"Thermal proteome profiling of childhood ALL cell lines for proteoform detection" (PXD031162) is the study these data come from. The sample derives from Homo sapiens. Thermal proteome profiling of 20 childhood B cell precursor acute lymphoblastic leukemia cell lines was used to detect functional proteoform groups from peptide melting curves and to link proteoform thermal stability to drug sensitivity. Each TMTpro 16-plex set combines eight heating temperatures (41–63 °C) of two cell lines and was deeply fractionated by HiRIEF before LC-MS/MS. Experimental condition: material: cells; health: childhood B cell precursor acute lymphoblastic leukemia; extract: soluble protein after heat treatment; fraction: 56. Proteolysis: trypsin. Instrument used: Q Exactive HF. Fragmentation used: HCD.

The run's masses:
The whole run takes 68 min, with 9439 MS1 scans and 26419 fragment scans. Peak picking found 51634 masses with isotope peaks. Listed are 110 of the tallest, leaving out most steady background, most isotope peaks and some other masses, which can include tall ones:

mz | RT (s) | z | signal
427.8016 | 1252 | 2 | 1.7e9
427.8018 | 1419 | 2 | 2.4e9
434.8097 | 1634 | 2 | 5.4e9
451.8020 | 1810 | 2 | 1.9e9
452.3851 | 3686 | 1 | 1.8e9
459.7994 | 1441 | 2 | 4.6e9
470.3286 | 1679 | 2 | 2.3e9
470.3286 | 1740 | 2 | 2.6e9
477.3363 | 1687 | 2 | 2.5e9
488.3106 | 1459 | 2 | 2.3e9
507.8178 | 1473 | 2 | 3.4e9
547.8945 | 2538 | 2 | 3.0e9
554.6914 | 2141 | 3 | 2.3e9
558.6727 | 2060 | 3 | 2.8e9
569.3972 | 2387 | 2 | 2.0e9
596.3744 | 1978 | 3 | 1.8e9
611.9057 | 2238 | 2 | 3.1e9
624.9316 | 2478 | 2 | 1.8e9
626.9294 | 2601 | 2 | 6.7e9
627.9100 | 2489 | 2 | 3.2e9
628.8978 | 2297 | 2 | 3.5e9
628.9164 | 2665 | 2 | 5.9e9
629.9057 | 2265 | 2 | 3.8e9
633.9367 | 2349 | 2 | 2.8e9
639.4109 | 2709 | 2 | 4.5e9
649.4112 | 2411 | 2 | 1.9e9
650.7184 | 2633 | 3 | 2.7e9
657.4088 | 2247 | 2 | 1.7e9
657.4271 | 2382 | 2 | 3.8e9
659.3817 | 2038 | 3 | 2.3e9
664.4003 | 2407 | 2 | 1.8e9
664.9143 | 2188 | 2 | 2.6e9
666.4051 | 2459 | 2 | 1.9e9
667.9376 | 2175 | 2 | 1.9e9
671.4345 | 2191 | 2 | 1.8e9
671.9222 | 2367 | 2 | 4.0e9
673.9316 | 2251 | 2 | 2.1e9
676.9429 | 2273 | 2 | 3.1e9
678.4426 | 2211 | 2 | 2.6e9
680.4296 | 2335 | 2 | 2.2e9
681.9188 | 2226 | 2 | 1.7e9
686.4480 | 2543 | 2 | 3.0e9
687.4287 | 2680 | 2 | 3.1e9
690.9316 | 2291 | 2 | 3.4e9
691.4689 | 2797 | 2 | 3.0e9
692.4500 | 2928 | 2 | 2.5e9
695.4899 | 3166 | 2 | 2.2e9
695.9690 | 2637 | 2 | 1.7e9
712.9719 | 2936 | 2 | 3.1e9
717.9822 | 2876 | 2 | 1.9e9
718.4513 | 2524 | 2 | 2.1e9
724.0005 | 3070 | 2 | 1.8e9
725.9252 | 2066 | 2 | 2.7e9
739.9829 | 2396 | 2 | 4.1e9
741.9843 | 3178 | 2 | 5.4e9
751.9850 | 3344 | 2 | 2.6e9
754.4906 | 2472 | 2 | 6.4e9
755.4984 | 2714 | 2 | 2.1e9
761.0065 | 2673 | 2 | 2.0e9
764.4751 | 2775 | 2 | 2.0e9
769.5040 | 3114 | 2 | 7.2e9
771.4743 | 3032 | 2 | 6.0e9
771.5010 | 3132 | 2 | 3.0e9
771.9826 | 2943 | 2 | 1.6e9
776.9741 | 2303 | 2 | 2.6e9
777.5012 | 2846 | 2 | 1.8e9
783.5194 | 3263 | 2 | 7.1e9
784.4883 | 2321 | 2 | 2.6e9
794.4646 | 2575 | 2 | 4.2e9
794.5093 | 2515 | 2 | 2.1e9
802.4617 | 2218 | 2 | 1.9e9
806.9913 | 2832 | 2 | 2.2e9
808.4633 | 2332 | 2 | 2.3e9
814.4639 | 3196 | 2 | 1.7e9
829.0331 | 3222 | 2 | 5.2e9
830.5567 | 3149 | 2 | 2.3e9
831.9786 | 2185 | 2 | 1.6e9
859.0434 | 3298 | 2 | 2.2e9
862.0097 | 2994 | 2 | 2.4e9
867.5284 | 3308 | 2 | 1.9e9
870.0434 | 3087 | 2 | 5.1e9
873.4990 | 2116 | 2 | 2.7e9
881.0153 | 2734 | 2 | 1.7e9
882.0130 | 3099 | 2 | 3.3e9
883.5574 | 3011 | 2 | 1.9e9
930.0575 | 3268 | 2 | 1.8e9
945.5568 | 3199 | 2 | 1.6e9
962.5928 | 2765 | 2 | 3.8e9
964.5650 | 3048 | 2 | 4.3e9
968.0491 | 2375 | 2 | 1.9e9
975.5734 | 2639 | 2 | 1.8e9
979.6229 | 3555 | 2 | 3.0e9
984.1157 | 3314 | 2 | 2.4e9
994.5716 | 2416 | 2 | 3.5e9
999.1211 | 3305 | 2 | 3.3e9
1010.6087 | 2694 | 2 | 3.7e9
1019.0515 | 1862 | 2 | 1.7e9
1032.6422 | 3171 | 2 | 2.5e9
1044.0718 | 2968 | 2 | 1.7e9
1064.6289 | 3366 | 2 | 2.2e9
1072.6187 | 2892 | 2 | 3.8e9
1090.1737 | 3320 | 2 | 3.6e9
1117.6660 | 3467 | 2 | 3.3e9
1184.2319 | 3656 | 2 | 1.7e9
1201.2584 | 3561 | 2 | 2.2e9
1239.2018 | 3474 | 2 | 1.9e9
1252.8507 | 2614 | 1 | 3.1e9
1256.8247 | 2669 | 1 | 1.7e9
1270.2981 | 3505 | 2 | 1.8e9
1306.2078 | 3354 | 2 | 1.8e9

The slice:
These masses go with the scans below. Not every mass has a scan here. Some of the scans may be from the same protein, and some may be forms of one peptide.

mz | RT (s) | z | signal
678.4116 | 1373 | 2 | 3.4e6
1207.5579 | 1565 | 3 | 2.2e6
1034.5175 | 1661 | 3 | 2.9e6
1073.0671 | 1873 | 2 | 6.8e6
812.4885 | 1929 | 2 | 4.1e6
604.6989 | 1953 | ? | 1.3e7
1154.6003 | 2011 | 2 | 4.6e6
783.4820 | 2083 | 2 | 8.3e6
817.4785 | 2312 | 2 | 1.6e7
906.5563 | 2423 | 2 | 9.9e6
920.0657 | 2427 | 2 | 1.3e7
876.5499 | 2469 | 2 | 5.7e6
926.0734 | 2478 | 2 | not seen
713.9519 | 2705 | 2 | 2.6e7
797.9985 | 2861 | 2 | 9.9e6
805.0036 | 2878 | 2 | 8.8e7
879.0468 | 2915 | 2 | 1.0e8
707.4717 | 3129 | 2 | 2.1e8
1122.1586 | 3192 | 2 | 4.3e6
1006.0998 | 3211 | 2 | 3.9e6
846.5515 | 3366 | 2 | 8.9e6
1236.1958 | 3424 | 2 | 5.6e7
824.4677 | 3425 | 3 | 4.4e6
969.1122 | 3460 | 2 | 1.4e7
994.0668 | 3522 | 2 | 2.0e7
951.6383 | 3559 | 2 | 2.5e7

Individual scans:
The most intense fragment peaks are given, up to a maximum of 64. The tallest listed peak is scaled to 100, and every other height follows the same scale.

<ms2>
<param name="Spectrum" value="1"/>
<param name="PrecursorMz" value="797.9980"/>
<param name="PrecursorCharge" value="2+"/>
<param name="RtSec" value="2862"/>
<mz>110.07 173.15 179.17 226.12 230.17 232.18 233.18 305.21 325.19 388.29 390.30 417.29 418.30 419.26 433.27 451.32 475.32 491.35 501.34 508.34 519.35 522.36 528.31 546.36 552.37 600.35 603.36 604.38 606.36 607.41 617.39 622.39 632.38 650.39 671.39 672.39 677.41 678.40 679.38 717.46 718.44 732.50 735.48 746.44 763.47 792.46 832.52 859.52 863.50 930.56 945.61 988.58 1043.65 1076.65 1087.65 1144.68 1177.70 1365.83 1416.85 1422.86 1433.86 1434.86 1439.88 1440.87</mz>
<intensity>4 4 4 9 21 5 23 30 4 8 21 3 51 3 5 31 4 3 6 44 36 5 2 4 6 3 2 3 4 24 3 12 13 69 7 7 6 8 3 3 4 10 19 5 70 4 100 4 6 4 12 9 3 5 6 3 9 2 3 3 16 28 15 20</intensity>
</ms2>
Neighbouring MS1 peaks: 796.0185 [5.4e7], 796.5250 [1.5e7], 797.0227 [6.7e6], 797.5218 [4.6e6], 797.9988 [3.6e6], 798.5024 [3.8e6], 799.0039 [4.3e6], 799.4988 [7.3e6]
Interpretation: [TMTpro]-LTMLPQVGK[TMTpro] (prob. 99%)
What each peak is:
ion	m/z
int(PQ)	226.12
intact tag	305.21
int(PQV)	325.19
a1	390.30
b1	418.30
y1	451.32
a2	491.35
b2-18	501.34
y2	508.34
b2	519.35
y3	607.41
a3	622.39
b3-18	632.38
b3	650.39
y4-18	717.46
y4-17	718.44
y4	735.48
b4	763.47
y5	832.52
y6	945.61
b6	988.58
y7	1076.65
b7	1087.65
b8	1144.68
y8	1177.70

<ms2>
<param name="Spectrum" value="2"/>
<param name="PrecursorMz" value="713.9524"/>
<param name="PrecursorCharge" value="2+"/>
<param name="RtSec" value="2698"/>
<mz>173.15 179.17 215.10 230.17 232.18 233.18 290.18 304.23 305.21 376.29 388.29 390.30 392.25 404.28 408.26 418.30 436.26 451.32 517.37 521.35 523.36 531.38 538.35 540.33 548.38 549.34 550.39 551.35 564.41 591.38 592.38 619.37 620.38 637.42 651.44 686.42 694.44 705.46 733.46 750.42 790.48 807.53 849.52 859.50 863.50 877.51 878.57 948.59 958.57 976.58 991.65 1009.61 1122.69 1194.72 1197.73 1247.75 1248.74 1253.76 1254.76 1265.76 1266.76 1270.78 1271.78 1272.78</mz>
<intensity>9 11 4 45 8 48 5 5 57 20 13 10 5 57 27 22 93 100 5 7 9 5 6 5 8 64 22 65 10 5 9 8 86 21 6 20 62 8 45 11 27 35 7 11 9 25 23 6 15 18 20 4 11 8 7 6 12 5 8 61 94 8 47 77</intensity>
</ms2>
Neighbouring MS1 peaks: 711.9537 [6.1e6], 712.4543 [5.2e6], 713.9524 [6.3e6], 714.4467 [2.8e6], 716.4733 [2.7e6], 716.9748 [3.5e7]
Interpretation: [TMTpro]-MLALGSVK[TMTpro] (prob. 99%)
What each peak is:
ion	m/z
intact tag	305.21
a1	408.26
b1	436.26
y1	451.32
a2	521.35
b2	549.34
y2	550.39
a3	592.38
b3	620.38
y3	637.42
y4	694.44
b4	733.46
b5	790.48
y5	807.53
a6	849.52
b6-18	859.50
b6	877.51
a7	948.59
b7-18	958.57
b7	976.58
y7	991.65

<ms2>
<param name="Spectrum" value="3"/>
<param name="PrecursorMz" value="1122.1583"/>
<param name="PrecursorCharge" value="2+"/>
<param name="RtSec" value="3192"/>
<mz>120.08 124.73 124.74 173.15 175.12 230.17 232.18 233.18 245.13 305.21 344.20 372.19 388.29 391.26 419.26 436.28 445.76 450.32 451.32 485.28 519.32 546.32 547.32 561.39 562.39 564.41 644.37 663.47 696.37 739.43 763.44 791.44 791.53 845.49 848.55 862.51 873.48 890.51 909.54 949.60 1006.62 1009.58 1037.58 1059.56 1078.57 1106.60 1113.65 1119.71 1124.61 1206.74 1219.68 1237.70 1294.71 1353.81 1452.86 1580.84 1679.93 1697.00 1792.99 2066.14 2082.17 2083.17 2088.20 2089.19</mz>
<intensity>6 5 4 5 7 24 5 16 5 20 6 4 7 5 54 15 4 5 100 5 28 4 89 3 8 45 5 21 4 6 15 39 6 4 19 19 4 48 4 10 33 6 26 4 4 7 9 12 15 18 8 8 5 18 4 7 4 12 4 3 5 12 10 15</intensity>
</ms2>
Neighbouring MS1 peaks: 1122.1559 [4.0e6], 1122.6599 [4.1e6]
Interpretation: [TMTpro]-NQPFVFSLGTGQVIK[TMTpro] (prob. 99%)
What each peak is:
ion	m/z
immonium F	120.08
int(PF)	245.13
intact tag	305.21
int(PFV)	344.20
a1	391.26
b1	419.26
y1	451.32
a2	519.32
b2	547.32
y2	564.41
b3	644.37
y3	663.47
a4	763.44
b4	791.44
y4	791.53
y5	848.55
a5	862.51
b5-17	873.48
b5	890.51
y6	949.60
y7	1006.62
a6	1009.58
b6	1037.58
b7-18	1106.60
parent-17^2	1113.65
y8	1119.71
b7	1124.61
y9	1206.74
b8-18	1219.68
b8	1237.70
b9	1294.71
y10	1353.81
b12	1580.84
y13	1697.00
b14	1792.99

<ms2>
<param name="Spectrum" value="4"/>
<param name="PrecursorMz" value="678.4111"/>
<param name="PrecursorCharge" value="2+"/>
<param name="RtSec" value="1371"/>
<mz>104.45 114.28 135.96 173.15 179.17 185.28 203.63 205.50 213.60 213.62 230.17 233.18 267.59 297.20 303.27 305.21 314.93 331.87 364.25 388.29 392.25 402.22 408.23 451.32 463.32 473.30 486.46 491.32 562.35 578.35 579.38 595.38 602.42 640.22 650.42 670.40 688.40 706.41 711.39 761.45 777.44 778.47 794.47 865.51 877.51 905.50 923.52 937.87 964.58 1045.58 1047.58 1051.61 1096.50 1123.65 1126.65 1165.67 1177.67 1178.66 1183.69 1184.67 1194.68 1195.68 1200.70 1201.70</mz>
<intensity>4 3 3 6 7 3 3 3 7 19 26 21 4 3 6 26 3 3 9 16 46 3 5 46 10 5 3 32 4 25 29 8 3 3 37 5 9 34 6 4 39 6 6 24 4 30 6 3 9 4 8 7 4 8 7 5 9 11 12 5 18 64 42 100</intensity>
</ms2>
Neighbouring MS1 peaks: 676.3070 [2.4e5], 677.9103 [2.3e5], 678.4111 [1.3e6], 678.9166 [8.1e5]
Interpretation: [TMTpro]-SVSQAQK[TMTpro] (prob. 99%)
What each peak is:
ion	m/z
intact tag	305.21
a1	364.25
b1	392.25
y1	451.32
a2	463.32
b2-18	473.30
b2	491.32
y2-17	562.35
b3	578.35
y2	579.38
y3	650.42
b4-18	688.40
b4	706.41
y4-17	761.45
b5	777.44
y4	778.47
y5	865.51
a6	877.51
b6	905.50
y6	964.58

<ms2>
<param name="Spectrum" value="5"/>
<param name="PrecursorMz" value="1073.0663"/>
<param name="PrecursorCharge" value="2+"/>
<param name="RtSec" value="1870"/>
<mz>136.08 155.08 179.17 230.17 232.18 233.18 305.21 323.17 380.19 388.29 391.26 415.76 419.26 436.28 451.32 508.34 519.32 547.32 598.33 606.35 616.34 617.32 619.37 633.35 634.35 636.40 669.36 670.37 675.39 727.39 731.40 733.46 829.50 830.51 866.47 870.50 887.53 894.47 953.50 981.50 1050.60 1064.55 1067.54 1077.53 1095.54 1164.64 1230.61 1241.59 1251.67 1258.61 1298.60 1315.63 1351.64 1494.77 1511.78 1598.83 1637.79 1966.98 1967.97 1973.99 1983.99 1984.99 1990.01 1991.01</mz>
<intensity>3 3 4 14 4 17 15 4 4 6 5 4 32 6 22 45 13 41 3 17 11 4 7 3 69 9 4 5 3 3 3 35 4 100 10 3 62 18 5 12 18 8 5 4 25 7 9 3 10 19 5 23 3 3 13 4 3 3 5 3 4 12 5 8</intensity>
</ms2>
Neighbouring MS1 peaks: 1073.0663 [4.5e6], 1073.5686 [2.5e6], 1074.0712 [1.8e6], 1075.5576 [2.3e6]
Interpretation: [TMTpro]-NQSPYSNYGPPQGK[TMTpro] (prob. 99%)
What each peak is:
ion	m/z
immonium Y	136.08
int(GP)	155.08
intact tag	305.21
int(PPQ)	323.17
int(GPPQ)	380.19
a1	391.26
b1	419.26
y1	451.32
y2	508.34
a2	519.32
b2	547.32
a3	606.35
b3-18	616.34
b3-17	617.32
y3-17	619.37
b3	634.35
y3	636.40
b4	731.40
y4	733.46
y5	830.51
a5	866.47
y6-17	870.50
y6	887.53
b5	894.47
a6	953.50
b6	981.50
y7	1050.60
parent-17^2	1064.55
a7	1067.54
b7-18	1077.53
b7	1095.54
y8	1164.64
a8	1230.61
b8-17	1241.59
y9	1251.67
b8	1258.61
b9-17	1298.60
b9	1315.63
y11-17	1494.77
y11	1511.78
y12	1598.83
b12	1637.79

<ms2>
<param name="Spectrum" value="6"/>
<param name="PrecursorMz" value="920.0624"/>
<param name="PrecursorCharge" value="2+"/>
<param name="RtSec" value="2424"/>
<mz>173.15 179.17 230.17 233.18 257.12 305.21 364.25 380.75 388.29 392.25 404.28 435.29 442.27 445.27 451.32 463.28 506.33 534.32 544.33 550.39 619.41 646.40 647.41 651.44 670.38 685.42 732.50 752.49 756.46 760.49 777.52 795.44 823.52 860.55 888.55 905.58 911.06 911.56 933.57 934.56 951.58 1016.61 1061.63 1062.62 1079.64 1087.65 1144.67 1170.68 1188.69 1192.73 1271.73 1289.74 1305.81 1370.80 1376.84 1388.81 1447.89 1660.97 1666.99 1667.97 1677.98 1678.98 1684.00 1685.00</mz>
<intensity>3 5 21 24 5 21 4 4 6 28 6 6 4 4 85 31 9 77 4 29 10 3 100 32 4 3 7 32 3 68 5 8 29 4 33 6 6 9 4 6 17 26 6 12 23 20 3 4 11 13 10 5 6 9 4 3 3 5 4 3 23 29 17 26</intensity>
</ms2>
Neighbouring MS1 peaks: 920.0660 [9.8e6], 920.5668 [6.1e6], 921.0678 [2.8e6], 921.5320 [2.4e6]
Interpretation: [TMTpro]-SAALIQQATTVK[TMTpro] (prob. 99%)
What each peak is:
ion	m/z
int(QQ)	257.12
intact tag	305.21
a1	364.25
b1	392.25
a2	435.29
b2-18	445.27
y1	451.32
b2	463.28
a3	506.33
b3	534.32
y2	550.39
a4	619.41
b4	647.41
y3	651.44
a5	732.50
y4	752.49
b5	760.49
y5	823.52
a6	860.55
b6	888.55
parent-18^2	911.06
parent-17^2	911.56
y6-18	933.57
y6-17	934.56
y6	951.58
b7	1016.61
y7-18	1061.63
y7-17	1062.62
y7	1079.64
b8	1087.65
b9-18	1170.68
b9	1188.69
y8	1192.73
b10-18	1271.73
b10	1289.74
y9	1305.81
b11-18	1370.80
y10	1376.84
b11	1388.81
y11	1447.89

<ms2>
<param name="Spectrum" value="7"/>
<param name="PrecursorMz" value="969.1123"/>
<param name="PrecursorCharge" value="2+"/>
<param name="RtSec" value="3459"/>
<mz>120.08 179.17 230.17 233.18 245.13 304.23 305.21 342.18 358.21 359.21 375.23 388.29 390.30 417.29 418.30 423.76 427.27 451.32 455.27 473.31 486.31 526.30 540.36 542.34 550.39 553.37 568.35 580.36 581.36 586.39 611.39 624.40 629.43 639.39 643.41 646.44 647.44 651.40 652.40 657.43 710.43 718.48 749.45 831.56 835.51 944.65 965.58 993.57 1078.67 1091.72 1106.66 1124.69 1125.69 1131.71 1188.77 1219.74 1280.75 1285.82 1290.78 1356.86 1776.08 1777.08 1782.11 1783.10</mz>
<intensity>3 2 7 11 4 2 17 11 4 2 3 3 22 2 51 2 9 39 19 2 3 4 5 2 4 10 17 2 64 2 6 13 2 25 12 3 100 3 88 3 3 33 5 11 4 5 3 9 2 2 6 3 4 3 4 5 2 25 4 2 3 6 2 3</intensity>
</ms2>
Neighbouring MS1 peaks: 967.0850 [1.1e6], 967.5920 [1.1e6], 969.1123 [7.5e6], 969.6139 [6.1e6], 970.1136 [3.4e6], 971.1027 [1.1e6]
Interpretation: [TMTpro]-LYAPPFILAPVK[TMTpro] (prob. 99%)
What each peak is:
ion	m/z
immonium F	120.08
int(PF)	245.13
intact tag	305.21
int(PPF)	342.18
int(PFI)	358.21
a1	390.30
b1	418.30
y1	451.32
int(PPFI)	455.27
int(PFILA)	542.34
y2	550.39
a2	553.37
int(PPFIL)	568.35
b2	581.36
a3	624.40
y3-18	629.43
int(PPFILA)	639.39
y9^2	643.41
y3	647.44
b3	652.40
y4	718.48
b4	749.45
y5	831.56
y6	944.65
a6	965.58
b6	993.57
a7	1078.67
y7	1091.72
b7	1106.66
y8	1188.77
b8	1219.74
y9	1285.82
b9	1290.78
y10	1356.86

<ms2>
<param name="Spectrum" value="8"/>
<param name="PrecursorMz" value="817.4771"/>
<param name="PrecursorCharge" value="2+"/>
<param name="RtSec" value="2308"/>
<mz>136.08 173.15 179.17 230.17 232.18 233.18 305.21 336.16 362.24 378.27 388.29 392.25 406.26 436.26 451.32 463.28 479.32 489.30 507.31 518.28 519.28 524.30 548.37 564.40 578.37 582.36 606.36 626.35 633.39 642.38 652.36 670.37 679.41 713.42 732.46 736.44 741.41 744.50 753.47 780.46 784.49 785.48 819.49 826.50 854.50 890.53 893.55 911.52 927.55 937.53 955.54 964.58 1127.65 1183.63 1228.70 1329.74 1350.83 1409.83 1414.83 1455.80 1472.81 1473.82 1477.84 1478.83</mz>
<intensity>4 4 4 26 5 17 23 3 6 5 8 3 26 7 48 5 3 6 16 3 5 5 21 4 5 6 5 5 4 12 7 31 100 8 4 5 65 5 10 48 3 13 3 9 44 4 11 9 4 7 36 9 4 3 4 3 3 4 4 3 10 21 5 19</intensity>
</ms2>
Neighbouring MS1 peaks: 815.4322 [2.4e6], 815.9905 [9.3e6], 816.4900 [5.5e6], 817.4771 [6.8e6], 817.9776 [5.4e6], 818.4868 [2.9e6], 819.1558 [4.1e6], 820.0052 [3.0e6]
Interpretation: [TMTpro]-TTYAITPMK[TMTpro] (prob. 99%)
What each peak is:
ion	m/z
immonium Y	136.08
intact tag	305.21
int(TYA)	336.16
a1	378.27
b1	406.26
y1	451.32
a2	479.32
b2-18	489.30
b2	507.31
y2	582.36
a3	642.38
b3-18	652.36
b3	670.37
y3	679.41
a4	713.42
b4	741.41
y4	780.46
a5	826.50
b5	854.50
y5	893.55
a6	927.55
b6-18	937.53
b6	955.54
y6	964.58
y7	1127.65
b8	1183.63
y8	1228.70

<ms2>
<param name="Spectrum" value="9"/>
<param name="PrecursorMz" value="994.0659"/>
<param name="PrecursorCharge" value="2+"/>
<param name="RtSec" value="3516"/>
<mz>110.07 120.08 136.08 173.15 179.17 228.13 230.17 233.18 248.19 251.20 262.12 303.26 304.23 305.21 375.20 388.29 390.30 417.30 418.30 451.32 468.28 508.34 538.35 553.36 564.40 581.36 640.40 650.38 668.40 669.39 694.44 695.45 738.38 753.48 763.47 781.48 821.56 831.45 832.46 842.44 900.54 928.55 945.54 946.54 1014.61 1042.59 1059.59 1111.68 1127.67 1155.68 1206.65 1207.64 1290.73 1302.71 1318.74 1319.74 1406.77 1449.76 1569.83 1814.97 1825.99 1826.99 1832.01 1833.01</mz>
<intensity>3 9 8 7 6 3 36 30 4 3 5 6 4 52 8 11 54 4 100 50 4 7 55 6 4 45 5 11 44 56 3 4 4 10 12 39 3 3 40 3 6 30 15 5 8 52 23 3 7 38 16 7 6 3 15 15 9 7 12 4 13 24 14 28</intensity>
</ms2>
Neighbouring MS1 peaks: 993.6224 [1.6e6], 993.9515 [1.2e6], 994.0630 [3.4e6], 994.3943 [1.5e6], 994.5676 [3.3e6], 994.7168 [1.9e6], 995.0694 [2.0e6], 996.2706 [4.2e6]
Interpretation: [TMTpro]-IYSLFNLYMSK[TMTpro] (prob. 99%)
What each peak is:
ion	m/z
immonium F	120.08
immonium Y	136.08
int(NL)	228.13
int(FN)	262.12
intact tag	305.21
int(LFN)	375.20
a1	390.30
b1	418.30
y1	451.32
y2	538.35
a2	553.36
b2	581.36
a3	640.40
b3-18	650.38
b3	668.40
y3	669.39
a4	753.48
b4-18	763.47
b4	781.48
y4	832.46
b5	928.55
y5	945.54
b6	1042.59
y6	1059.59
b7	1155.68
y7	1206.65
y8-17	1302.71
b8	1318.74
y8	1319.74
y9	1406.77
y10	1569.83

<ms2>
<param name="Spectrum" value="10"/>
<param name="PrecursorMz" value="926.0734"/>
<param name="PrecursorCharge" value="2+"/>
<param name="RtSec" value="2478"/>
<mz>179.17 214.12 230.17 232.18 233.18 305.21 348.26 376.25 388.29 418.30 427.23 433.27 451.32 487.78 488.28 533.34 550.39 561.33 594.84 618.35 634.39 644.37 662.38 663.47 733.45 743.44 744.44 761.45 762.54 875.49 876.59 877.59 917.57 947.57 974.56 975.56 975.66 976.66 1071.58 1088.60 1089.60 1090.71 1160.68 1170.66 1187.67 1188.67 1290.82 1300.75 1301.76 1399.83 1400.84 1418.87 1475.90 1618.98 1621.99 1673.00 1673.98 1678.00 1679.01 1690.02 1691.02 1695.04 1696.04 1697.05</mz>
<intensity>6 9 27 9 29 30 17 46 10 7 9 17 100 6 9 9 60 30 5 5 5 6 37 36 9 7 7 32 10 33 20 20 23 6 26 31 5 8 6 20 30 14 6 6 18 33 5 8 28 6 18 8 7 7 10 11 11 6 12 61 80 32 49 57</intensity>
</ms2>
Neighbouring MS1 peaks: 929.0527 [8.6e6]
Interpretation: [TMTpro]-AGQTVNVNVIVK[TMTpro] picked at isotope +1 (prob. 99%)
What each peak is:
ion	m/z
int(VN)	214.12
intact tag	305.21
a1	348.26
b1	376.25
int(VNVN)	427.23
b2	433.27
y1	451.32
a3	533.34
y2	550.39
b3	561.33
a4	634.39
b4-18	644.37
b4	662.38
y3	663.47
a5	733.45
b5-18	743.44
b5-18 M+1	744.44
b5	761.45
y4	762.54
b6	875.49
y5	876.59
y5 M+1	877.59
b7	974.56
b7 M+1	975.56
y6	975.66
y6 M+1	976.66
b8-17	1071.58
b8	1088.60
b9	1187.67
b9 M+1	1188.67
b10	1300.75
b10 M+1	1301.76
b11	1399.83
y10-17	1400.84

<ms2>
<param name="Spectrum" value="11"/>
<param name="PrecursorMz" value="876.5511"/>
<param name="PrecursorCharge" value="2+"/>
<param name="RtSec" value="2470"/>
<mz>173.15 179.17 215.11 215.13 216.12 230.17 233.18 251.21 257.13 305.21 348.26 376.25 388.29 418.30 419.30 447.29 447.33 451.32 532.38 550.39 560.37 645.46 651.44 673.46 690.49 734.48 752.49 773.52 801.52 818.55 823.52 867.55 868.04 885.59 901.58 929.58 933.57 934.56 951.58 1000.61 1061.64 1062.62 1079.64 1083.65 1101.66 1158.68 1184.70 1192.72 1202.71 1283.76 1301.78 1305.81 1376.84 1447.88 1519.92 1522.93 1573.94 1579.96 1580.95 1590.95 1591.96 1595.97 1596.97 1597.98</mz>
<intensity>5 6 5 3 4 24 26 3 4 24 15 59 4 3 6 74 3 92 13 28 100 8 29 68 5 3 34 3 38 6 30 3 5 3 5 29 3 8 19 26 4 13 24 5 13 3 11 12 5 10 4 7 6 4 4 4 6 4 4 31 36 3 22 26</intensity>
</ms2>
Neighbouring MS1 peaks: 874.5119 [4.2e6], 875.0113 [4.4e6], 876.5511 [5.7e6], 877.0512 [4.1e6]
Relative to scan 6, the neutral mass is about 87.02 Da lighter. Recurring here: scan 6's y3, y4, y5, y6, y7, y8, y9 and y10. Shifted by that mass: scan 6's b2 to 376.25 (b1 here), b3 to 447.29 (b2 here), b4 to 560.37 (b3 here), b5 to 673.46 (b4 here), b6 to 801.52 (b5 here).
Interpretation: [TMTpro]-AALIQQATTVK[TMTpro] (prob. 99%)
What each peak is:
ion	m/z
int(QQ)	257.13
intact tag	305.21
a1	348.26
b1	376.25
a2	419.30
b2	447.29
y1	451.32
a3	532.38
y2	550.39
b3	560.37
a4	645.46
y3	651.44
b4	673.46
y4-18	734.48
y4	752.49
a5	773.52
b5	801.52
y5	823.52
parent-18^2	867.55
parent-17^2	868.04
a6	901.58
b6	929.58
y6-18	933.57
y6-17	934.56
y6	951.58
b7	1000.61
y7-18	1061.64
y7-17	1062.62
y7	1079.64
b8-18	1083.65
b8	1101.66
b9-18	1184.70
y8	1192.72
b9	1202.71
b10-18	1283.76
b10	1301.78
y9	1305.81
y10	1376.84

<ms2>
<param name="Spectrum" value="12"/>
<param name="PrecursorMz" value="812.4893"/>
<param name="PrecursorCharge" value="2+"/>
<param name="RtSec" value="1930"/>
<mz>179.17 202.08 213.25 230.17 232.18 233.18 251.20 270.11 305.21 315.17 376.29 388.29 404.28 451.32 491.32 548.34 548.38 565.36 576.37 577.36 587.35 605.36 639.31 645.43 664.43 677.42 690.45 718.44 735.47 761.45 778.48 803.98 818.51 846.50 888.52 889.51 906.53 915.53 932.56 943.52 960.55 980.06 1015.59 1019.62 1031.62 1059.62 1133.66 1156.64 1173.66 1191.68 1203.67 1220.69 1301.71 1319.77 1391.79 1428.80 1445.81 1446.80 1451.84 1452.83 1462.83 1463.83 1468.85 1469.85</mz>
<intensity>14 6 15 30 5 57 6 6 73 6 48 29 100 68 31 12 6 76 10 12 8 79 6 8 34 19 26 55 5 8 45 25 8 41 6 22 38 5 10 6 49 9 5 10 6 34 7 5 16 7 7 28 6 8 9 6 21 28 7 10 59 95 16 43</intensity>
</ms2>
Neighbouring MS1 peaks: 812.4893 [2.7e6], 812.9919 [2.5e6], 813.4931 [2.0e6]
Interpretation: [TMTpro]-VSNIQNVNK[TMTpro] (prob. 99%)
What each peak is:
ion	m/z
int(SN)	202.08
intact tag	305.21
int(SNI)	315.17
a1	376.29
b1	404.28
y1	451.32
b2	491.32
y2-17	548.34
y2	565.36
a3	577.36
b3-18	587.35
b3	605.36
y3	664.43
a4	690.45
b4	718.44
y4-17	761.45
y4	778.48
parent-17^2	803.98
a5	818.51
b5	846.50
y5-17	889.51
y5	906.53
a6	932.56
b6-17	943.52
b6	960.55
y6	1019.62
a7	1031.62
b7	1059.62
y7	1133.66
b8-17	1156.64
b8	1173.66
y8-17	1203.67
y8	1220.69

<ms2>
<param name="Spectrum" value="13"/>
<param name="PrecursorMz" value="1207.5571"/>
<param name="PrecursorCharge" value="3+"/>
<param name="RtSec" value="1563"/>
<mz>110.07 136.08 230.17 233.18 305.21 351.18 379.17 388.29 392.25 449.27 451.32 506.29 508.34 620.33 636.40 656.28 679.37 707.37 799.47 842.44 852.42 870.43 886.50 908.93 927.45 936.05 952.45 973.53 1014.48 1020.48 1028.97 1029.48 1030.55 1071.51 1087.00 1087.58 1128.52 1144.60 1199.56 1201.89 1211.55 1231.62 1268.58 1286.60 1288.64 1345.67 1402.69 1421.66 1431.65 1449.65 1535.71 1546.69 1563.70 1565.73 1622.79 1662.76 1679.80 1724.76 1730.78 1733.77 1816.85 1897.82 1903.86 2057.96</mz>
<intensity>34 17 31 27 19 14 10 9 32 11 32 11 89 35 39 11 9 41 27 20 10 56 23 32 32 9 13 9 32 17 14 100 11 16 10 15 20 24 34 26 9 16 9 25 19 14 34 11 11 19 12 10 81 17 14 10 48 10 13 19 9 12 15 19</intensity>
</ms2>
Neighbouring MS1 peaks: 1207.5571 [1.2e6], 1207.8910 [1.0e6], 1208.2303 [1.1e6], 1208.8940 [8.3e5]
Interpretation: [TMTpro]-SGGNSYGSGGASYNPGSHGGYGGGSGGGSSYQGK[TMTpro] (prob. 99%)
What each peak is:
ion	m/z
immonium H	110.07
immonium Y	136.08
intact tag	305.21
int(PGSH)	379.17
b1	392.25
b2	449.27
y1	451.32
b3	506.29
y2	508.34
b4	620.33
y3	636.40
a5	679.37
b5	707.37
y4	799.47
a6	842.44
b6-18	852.42
b6	870.43
y5	886.50
y17^2	908.93
b7	927.45
y18^2	952.45
y6	973.53
b8	1014.48
y20-18^2	1020.48
y20^2	1029.48
y7	1030.55
b9	1071.51
y8	1087.58
b10	1128.52
y9	1144.60
b11	1199.56
parent-17^3	1201.89
y23^2	1211.55
y10	1231.62
b12-18	1268.58
b12	1286.60
y11	1288.64
y12	1345.67
y13	1402.69
a13	1421.66
b13-18	1431.65
b13	1449.65
a14	1535.71
b14-17	1546.69
b14	1563.70
y16-17	1662.76
y16	1679.80
y17	1816.85
y20	2057.96

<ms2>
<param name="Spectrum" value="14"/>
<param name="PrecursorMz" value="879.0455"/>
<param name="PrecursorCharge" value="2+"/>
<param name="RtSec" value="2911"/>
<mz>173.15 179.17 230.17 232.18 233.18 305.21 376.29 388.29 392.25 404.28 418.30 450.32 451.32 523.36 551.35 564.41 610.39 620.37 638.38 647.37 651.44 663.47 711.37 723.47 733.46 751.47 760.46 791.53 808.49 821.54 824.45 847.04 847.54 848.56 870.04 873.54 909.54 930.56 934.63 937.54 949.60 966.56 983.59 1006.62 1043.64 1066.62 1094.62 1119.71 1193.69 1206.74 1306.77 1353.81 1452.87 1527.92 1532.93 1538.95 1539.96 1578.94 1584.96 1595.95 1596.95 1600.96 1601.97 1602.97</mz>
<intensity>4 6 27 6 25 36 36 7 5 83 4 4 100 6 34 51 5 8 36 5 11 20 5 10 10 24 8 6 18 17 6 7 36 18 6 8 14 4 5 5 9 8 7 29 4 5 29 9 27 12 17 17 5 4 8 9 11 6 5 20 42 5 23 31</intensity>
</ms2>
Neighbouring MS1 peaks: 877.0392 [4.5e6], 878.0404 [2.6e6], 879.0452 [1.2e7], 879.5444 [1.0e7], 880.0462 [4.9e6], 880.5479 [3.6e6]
Relative to scan 3, this peptide measures about 486.23 Da lighter. Shared peaks include scan 3's y3, y4, y5, y6, y7, y8, y9 and y10. Moved by the same mass: that scan's b5 to 404.28 (b1 here), b6 to 551.35 (b2 here), b7 to 638.38 (b3 here), b8 to 751.47 (b4 here), b9 to 808.49 (b5 here).
Interpretation: [TMTpro]-VFSLGTGQVIK[TMTpro] (prob. 99%)
What each peak is:
ion	m/z
intact tag	305.21
a1	376.29
b1	404.28
y1	451.32
a2	523.36
b2	551.35
y2	564.41
a3	610.39
b3-18	620.37
b3	638.38
y3	663.47
a4	723.47
b4-18	733.46
b4	751.47
y4	791.53
b5	808.49
y5	848.56
parent-18^2	870.04
b6	909.54
y6	949.60
b7	966.56
y7	1006.62
a8	1066.62
b8	1094.62
y8	1119.71
b9	1193.69
y9	1206.74
b10	1306.77
y10	1353.81

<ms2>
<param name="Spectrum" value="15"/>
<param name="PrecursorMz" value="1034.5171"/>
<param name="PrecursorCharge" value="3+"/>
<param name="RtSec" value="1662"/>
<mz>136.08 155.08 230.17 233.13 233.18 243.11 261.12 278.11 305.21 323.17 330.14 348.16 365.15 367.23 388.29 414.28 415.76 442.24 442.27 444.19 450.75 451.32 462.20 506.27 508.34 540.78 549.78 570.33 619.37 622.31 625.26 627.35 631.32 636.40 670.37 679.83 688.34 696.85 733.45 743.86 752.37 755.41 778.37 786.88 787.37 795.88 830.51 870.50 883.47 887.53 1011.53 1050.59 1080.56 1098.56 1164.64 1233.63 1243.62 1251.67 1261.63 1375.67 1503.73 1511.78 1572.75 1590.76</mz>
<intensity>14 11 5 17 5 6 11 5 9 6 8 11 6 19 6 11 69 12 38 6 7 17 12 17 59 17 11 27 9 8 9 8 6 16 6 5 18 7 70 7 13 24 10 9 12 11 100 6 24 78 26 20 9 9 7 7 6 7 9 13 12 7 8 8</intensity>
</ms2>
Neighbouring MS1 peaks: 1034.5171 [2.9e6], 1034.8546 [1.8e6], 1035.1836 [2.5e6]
Against scan 5, this peptide measures about 956.41 Da heavier. Shared peaks include that scan's y3, y4, y5, y6, y7, y8, y9 and y11. Moved by the same mass: that scan's b1 to 1375.67 (b9 here), b2 to 1503.73 (b10 here), b3 to 1590.76 (b11 here).
Interpretation: [TMTpro]-HQGQQQSYNQSPYSNYGPPQGK[TMTpro] (prob. 99%)
What each peak is:
ion	m/z
immonium Y	136.08
int(GP)	155.08
int(PY-28)	233.13
int(NQ)	243.11
int(PY)	261.12
int(YN)	278.11
intact tag	305.21
int(PPQ)	323.17
int(NQS)	330.14
int(SPY)	348.16
int(SYN)	365.15
y4^2	367.23
a1	414.28
y5^2	415.76
b5^2	442.24
b1	442.27
y1	451.32
int(PYSN)	462.20
b6^2	506.27
y2	508.34
b7-18^2	540.78
b7^2	549.78
b2	570.33
y3-17	619.37
b8-18^2	622.31
int(PYSNY)	625.26
b3	627.35
b8^2	631.32
y3	636.40
b9-17^2	679.83
b9^2	688.34
y4	733.45
b10-17^2	743.86
b10^2	752.37
b4	755.41
b11-18^2	786.88
b11-17^2	787.37
b11^2	795.88
y5	830.51
y6-17	870.50
b5	883.47
y6	887.53
b6	1011.53
y7	1050.59
b7-18	1080.56
b7	1098.56
y8	1164.64
a8	1233.63
b8-18	1243.62
y9	1251.67
b8	1261.63
b9	1375.67
b10	1503.73
y11	1511.78
b11-18	1572.75
b11	1590.76

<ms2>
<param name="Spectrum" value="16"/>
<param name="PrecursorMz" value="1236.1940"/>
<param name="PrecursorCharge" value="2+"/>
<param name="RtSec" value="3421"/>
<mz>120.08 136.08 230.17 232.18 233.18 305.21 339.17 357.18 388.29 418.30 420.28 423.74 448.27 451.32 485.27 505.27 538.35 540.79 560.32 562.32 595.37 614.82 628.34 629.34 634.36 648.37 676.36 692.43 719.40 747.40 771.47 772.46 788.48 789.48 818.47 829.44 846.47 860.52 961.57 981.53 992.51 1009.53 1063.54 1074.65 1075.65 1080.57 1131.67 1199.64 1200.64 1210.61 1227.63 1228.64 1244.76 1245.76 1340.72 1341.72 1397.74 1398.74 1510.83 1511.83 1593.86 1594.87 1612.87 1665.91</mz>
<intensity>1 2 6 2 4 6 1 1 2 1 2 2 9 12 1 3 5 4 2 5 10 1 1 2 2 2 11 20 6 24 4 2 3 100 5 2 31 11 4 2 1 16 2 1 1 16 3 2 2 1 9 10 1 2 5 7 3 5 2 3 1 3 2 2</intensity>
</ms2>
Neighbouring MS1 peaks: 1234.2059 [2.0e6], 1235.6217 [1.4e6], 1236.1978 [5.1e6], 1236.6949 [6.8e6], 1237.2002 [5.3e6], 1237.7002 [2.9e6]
Interpretation: [TMTpro]-E[Methyl]NNAVYAFLGLTAPPGSK[TMTpro] (prob. 90%)
What each peak is:
ion	m/z
immonium F	120.08
immonium Y	136.08
intact tag	305.21
int(PPGS)	339.17
a1	420.28
b1	448.27
y1	451.32
y2	538.35
b2	562.32
y3	595.37
a3	648.37
b3	676.36
y4	692.43
a4	719.40
b4	747.40
y5-18	771.47
y5	789.48
a5	818.47
b5-17	829.44
b5	846.47
y6	860.52
y7	961.57
a6	981.53
b6-17	992.51
b6	1009.53
b7-17	1063.54
y8	1074.65
y8 M+1	1075.65
b7	1080.57
y9	1131.67
a8	1199.64
a8 M+1	1200.64
b8-17	1210.61
b8	1227.63
b8 M+1	1228.64
y10	1244.76
y10 M+1	1245.76
b9	1340.72
b9 M+1	1341.72
b10	1397.74
b10 M+1	1398.74
b11	1510.83
b12-18	1593.86

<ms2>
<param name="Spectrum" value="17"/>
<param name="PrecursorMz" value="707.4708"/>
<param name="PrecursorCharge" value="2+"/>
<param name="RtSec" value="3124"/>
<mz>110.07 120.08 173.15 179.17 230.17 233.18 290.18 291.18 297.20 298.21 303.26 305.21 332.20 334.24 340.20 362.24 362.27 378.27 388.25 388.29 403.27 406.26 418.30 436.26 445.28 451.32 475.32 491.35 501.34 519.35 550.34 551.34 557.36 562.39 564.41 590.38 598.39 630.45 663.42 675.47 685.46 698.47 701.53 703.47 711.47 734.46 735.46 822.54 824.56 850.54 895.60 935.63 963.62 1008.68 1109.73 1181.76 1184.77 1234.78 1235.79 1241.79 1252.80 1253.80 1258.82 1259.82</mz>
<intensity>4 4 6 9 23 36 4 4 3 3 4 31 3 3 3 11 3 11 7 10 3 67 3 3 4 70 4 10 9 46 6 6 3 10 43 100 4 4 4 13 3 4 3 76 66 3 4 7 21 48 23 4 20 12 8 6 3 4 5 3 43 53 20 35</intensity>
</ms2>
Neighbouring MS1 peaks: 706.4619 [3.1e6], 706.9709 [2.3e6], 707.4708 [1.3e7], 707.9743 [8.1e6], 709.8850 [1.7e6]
Interpretation: [TMTpro]-TIAIFLK[TMTpro] (prob. 99%)
What each peak is:
ion	m/z
immonium F	120.08
int(IAI)	298.21
intact tag	305.21
int(AIF)	332.20
a1	378.27
b1	406.26
int(IAIF)	445.28
y1	451.32
a2	491.35
b2-18	501.34
b2	519.35
a3	562.39
y2	564.41
b3	590.38
a4	675.47
b4-18	685.46
parent-18^2	698.47
b4	703.47
y3	711.47
a5	822.54
y4	824.56
b5	850.54
y5	895.60
a6	935.63
b6	963.62
y6	1008.68

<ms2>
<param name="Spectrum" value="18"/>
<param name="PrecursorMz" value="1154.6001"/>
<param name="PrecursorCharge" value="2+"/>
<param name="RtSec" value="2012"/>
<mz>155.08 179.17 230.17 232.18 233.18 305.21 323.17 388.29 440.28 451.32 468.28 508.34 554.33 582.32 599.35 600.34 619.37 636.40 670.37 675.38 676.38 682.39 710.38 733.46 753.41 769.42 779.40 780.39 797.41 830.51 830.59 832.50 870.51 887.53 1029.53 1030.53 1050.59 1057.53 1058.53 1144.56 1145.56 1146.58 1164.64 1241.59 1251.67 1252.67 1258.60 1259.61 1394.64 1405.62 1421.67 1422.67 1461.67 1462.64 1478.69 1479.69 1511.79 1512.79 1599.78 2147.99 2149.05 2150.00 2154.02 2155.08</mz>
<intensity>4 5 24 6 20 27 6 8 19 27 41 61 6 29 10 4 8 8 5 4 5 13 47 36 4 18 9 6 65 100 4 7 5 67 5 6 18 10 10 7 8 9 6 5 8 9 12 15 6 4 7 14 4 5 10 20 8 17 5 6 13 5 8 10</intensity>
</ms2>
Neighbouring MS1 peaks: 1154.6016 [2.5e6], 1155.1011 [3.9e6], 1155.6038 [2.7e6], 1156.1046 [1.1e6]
Relative to scan 5, this peptide measures about 163.07 Da heavier. Shared peaks include scan 5's y3, y4, y5, y6, y7, y8, y9 and y11. Shifted by that mass: scan 5's b1 to 582.32 (b2 here), b2 to 710.38 (b3 here), b3 to 797.41 (b4 here), b5 to 1057.53 (b6 here), b6 to 1144.56 (b7 here).
Interpretation: [TMTpro]-YNQSPYSNYGPPQGK[TMTpro] (prob. 99%)
What each peak is:
ion	m/z
int(GP)	155.08
intact tag	305.21
int(PPQ)	323.17
a1	440.28
y1	451.32
b1	468.28
y2	508.34
a2	554.33
b2	582.32
y3-17	619.37
y3	636.40
a3	682.39
b3	710.38
y4	733.46
a4	769.42
b4-18	779.40
b4-17	780.39
b4	797.41
y5	830.51
y6-17	870.51
y6	887.53
a6	1029.53
a6 M+1	1030.53
y7	1050.59
b6	1057.53
b6 M+1	1058.53
b7	1144.56
b7 M+1	1145.56
y8	1164.64
y9	1251.67
y9 M+1	1252.67
b8	1258.60
b8 M+1	1259.61
b9	1421.67
b10-17	1461.67
b10	1478.69
y11	1511.79

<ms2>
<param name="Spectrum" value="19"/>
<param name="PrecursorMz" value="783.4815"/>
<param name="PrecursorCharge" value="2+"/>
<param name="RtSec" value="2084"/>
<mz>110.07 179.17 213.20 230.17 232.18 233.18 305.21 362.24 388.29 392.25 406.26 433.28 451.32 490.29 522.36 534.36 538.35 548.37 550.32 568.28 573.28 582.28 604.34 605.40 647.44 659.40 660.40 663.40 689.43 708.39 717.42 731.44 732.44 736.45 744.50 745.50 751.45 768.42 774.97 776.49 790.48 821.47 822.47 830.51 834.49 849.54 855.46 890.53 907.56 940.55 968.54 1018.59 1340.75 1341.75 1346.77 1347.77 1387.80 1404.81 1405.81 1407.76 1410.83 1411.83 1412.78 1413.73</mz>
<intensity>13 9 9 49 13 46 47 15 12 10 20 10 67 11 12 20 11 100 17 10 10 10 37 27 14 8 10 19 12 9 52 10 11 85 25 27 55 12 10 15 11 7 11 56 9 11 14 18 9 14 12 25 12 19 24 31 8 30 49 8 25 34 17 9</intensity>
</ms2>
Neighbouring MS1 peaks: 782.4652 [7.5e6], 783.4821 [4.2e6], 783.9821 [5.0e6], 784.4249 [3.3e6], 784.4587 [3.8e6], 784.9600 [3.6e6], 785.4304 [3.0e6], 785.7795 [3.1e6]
Interpretation: [TMTpro]-TGSLLNQPK[TMTpro] (prob. 99%)
What each peak is:
ion	m/z
intact tag	305.21
b1	406.26
y1	451.32
y2	548.37
b3	550.32
y3-17	659.40
b4	663.40
parent-17^2	774.97
b5	776.49
y4	790.48
b6	890.53
b7	1018.59

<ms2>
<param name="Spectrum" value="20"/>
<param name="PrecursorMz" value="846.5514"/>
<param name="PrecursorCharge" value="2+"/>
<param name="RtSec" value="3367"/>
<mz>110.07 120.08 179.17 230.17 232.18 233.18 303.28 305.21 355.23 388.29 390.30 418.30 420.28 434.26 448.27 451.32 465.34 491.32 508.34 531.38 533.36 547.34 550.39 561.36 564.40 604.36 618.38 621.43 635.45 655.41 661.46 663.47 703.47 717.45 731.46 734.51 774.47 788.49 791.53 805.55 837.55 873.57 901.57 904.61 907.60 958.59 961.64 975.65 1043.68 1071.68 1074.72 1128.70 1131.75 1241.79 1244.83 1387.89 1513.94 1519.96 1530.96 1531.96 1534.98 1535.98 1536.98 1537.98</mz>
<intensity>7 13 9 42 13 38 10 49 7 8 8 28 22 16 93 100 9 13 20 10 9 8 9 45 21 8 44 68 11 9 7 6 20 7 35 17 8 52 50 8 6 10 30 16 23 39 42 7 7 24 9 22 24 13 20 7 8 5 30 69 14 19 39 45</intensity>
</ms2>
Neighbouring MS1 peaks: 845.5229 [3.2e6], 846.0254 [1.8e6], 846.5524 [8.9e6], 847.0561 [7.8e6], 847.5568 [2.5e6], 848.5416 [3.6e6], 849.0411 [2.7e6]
Interpretation: [TMTpro]-E[Methyl]LGLGLGLGLK[TMTpro] (prob. 90%)
What each peak is:
ion	m/z
intact tag	305.21
a1	420.28
b1	448.27
y1	451.32
a2	533.36
b2	561.36
y2	564.40
b3	618.38
y3	621.43
a4	703.47
b4	731.46
y4	734.51
b5	788.49
y5	791.53
parent-18^2	837.55
a6	873.57
b6	901.57
y6	904.61
b7	958.59
y7	961.64
a8	1043.68
b8	1071.68
y8	1074.72
b9	1128.70
y9	1131.75
b10	1241.79
y10	1244.83

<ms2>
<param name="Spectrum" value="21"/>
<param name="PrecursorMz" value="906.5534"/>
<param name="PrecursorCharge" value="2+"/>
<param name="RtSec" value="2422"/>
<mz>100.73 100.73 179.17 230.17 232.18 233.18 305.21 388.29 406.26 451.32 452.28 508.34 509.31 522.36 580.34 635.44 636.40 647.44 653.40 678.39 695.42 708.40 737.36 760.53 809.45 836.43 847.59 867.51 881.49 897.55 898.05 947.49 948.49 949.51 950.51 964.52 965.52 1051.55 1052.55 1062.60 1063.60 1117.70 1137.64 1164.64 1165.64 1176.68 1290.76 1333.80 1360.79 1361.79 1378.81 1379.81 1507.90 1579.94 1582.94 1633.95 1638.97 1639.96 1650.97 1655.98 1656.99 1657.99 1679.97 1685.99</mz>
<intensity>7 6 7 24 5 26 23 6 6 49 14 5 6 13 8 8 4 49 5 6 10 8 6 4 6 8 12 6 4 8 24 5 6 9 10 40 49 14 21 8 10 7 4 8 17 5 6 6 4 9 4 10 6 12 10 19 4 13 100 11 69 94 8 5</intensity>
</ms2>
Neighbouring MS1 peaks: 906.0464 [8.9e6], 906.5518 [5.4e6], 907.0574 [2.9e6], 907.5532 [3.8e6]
Interpretation: [TMTpro]-SFRPGDIVLAK[TMTpro] picked at isotope +1 (prob. 90%)
What each peak is:
ion	m/z
intact tag	305.21
y1	451.32
y2	522.36
y3	635.44
b3-17	678.39
b3	695.42
y5	847.59
parent-17^2	897.55
parent-17^2 M+1	898.05
b6-17	947.49
b6-17 M+1	948.49
b6	964.52
b6 M+1	965.52
b10	1360.79
b10 M+1	1361.79

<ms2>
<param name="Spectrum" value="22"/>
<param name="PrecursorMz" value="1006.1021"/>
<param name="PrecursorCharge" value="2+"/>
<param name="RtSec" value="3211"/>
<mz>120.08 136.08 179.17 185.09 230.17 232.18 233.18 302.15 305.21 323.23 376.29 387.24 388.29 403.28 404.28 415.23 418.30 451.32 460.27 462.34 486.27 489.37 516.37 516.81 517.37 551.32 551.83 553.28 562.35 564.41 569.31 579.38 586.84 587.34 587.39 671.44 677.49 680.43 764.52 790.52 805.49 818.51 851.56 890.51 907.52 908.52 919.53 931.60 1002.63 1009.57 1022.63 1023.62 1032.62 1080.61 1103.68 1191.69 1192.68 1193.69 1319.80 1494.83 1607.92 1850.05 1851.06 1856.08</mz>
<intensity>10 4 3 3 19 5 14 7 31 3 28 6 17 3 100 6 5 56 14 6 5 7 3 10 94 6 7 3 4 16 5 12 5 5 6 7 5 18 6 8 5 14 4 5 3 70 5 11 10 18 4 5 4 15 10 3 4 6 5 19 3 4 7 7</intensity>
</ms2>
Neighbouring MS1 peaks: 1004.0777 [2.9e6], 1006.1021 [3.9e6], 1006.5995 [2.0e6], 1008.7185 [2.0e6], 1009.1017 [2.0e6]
Interpretation: [TMTpro]-VLPGFIATPMTQK[TMTpro] (prob. 99%)
What each peak is:
ion	m/z
immonium F	120.08
int(PGF)	302.15
intact tag	305.21
a1	376.29
b1	404.28
int(LPGF)	415.23
y1	451.32
int(PGFIA)	486.27
a2	489.37
b2	517.37
y2-17	562.35
y2	579.38
b4	671.44
y3	680.43
a5	790.52
b5	818.51
y5-18	890.51
y5	908.52
b6	931.60
b7	1002.63
y6	1009.57
y7	1080.61
b8	1103.68
y8	1193.69
y11	1494.83
y12	1607.92

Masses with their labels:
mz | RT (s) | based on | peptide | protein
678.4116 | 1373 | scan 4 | [TMTpro]-SVSQAQK[TMTpro] | RPL9
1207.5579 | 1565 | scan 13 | [TMTpro]-SGGNSYGSGGASYNPGSHGGYGGGSGGGSSYQGK[TMTpro] | ILF3
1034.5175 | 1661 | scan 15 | [TMTpro]-HQGQQQSYNQSPYSNYGPPQGK[TMTpro] | ILF3
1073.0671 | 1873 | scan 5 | [TMTpro]-NQSPYSNYGPPQGK[TMTpro] | ILF3
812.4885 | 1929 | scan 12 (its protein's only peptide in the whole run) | [TMTpro]-VSNIQNVNK[TMTpro] | ASPM (rests on one peptide)
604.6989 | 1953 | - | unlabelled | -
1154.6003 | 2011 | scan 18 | [TMTpro]-YNQSPYSNYGPPQGK[TMTpro] | ILF3
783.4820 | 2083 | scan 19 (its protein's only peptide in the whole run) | [TMTpro]-TGSLLNQPK[TMTpro] | CLSPN (rests on one peptide)
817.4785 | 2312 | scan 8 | [TMTpro]-TTYAITPMK[TMTpro] | ILF3
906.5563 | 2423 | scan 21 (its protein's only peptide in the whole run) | [TMTpro]-SFRPGDIVLAK[TMTpro] picked at isotope +1 | EXOSC1 (rests on one peptide)
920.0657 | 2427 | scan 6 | [TMTpro]-SAALIQQATTVK[TMTpro] | RPL9
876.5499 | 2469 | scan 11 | [TMTpro]-AALIQQATTVK[TMTpro] | RPL9
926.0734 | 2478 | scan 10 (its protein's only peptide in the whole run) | [TMTpro]-AGQTVNVNVIVK[TMTpro] picked at isotope +1 | CLSPN (rests on one peptide)
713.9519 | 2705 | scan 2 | [TMTpro]-MLALGSVK[TMTpro] | IPO9
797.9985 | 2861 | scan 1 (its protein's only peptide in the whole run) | [TMTpro]-LTMLPQVGK[TMTpro] | MTCL2 (rests on one peptide)
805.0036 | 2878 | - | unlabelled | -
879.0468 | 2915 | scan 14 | [TMTpro]-VFSLGTGQVIK[TMTpro] | FKBP2
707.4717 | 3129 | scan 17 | [TMTpro]-TIAIFLK[TMTpro] | IPO9
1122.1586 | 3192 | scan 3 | [TMTpro]-NQPFVFSLGTGQVIK[TMTpro] | FKBP2
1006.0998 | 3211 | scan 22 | [TMTpro]-VLPGFIATPMTQK[TMTpro] | HSD17B8
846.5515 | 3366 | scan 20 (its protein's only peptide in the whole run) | [TMTpro]-E[Methyl]LGLGLGLGLK[TMTpro] | RBM42 (rests on one peptide)
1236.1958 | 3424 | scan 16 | [TMTpro]-E[Methyl]NNAVYAFLGLTAPPGSK[TMTpro] | SH3BGRL
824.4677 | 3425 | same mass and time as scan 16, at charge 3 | [TMTpro]-E[Methyl]NNAVYAFLGLTAPPGSK[TMTpro] | SH3BGRL
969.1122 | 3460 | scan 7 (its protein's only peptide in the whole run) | [TMTpro]-LYAPPFILAPVK[TMTpro] | MED13 (rests on one peptide)
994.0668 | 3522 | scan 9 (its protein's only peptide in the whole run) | [TMTpro]-IYSLFNLYMSK[TMTpro] | RASA3 (rests on one peptide)
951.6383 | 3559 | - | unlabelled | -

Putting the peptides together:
- Scans 2 and 17: 2 peptides of Importin-9 (IPO9, Q96P70). These scans cover residues 451-458 and 609-615 of its 1041 residues.
- Scans 3 and 14: 2 peptides of Peptidyl-prolyl cis-trans isomerase FKBP2 (FKBP2, P26885). These scans cover residues 73-87 of its 142 residues.
- Scans 4, 6 and 11: 3 peptides of Large ribosomal subunit protein uL6 (RPL9, P32969). These scans cover residues 135-141 and 157-168 of its 192 residues.
- Scans 5, 8, 13, 15 and 18: 5 peptides of Interleukin enhancer-binding factor 3 (ILF3, Q12906). These scans cover residues 363-371, 752-773 and 816-849 of its 894 residues.
- Scans 10 and 19: 2 peptides of Claspin (CLSPN, Q9HAW4). These scans cover residues 547-558 and 1252-1260 of its 1339 residues.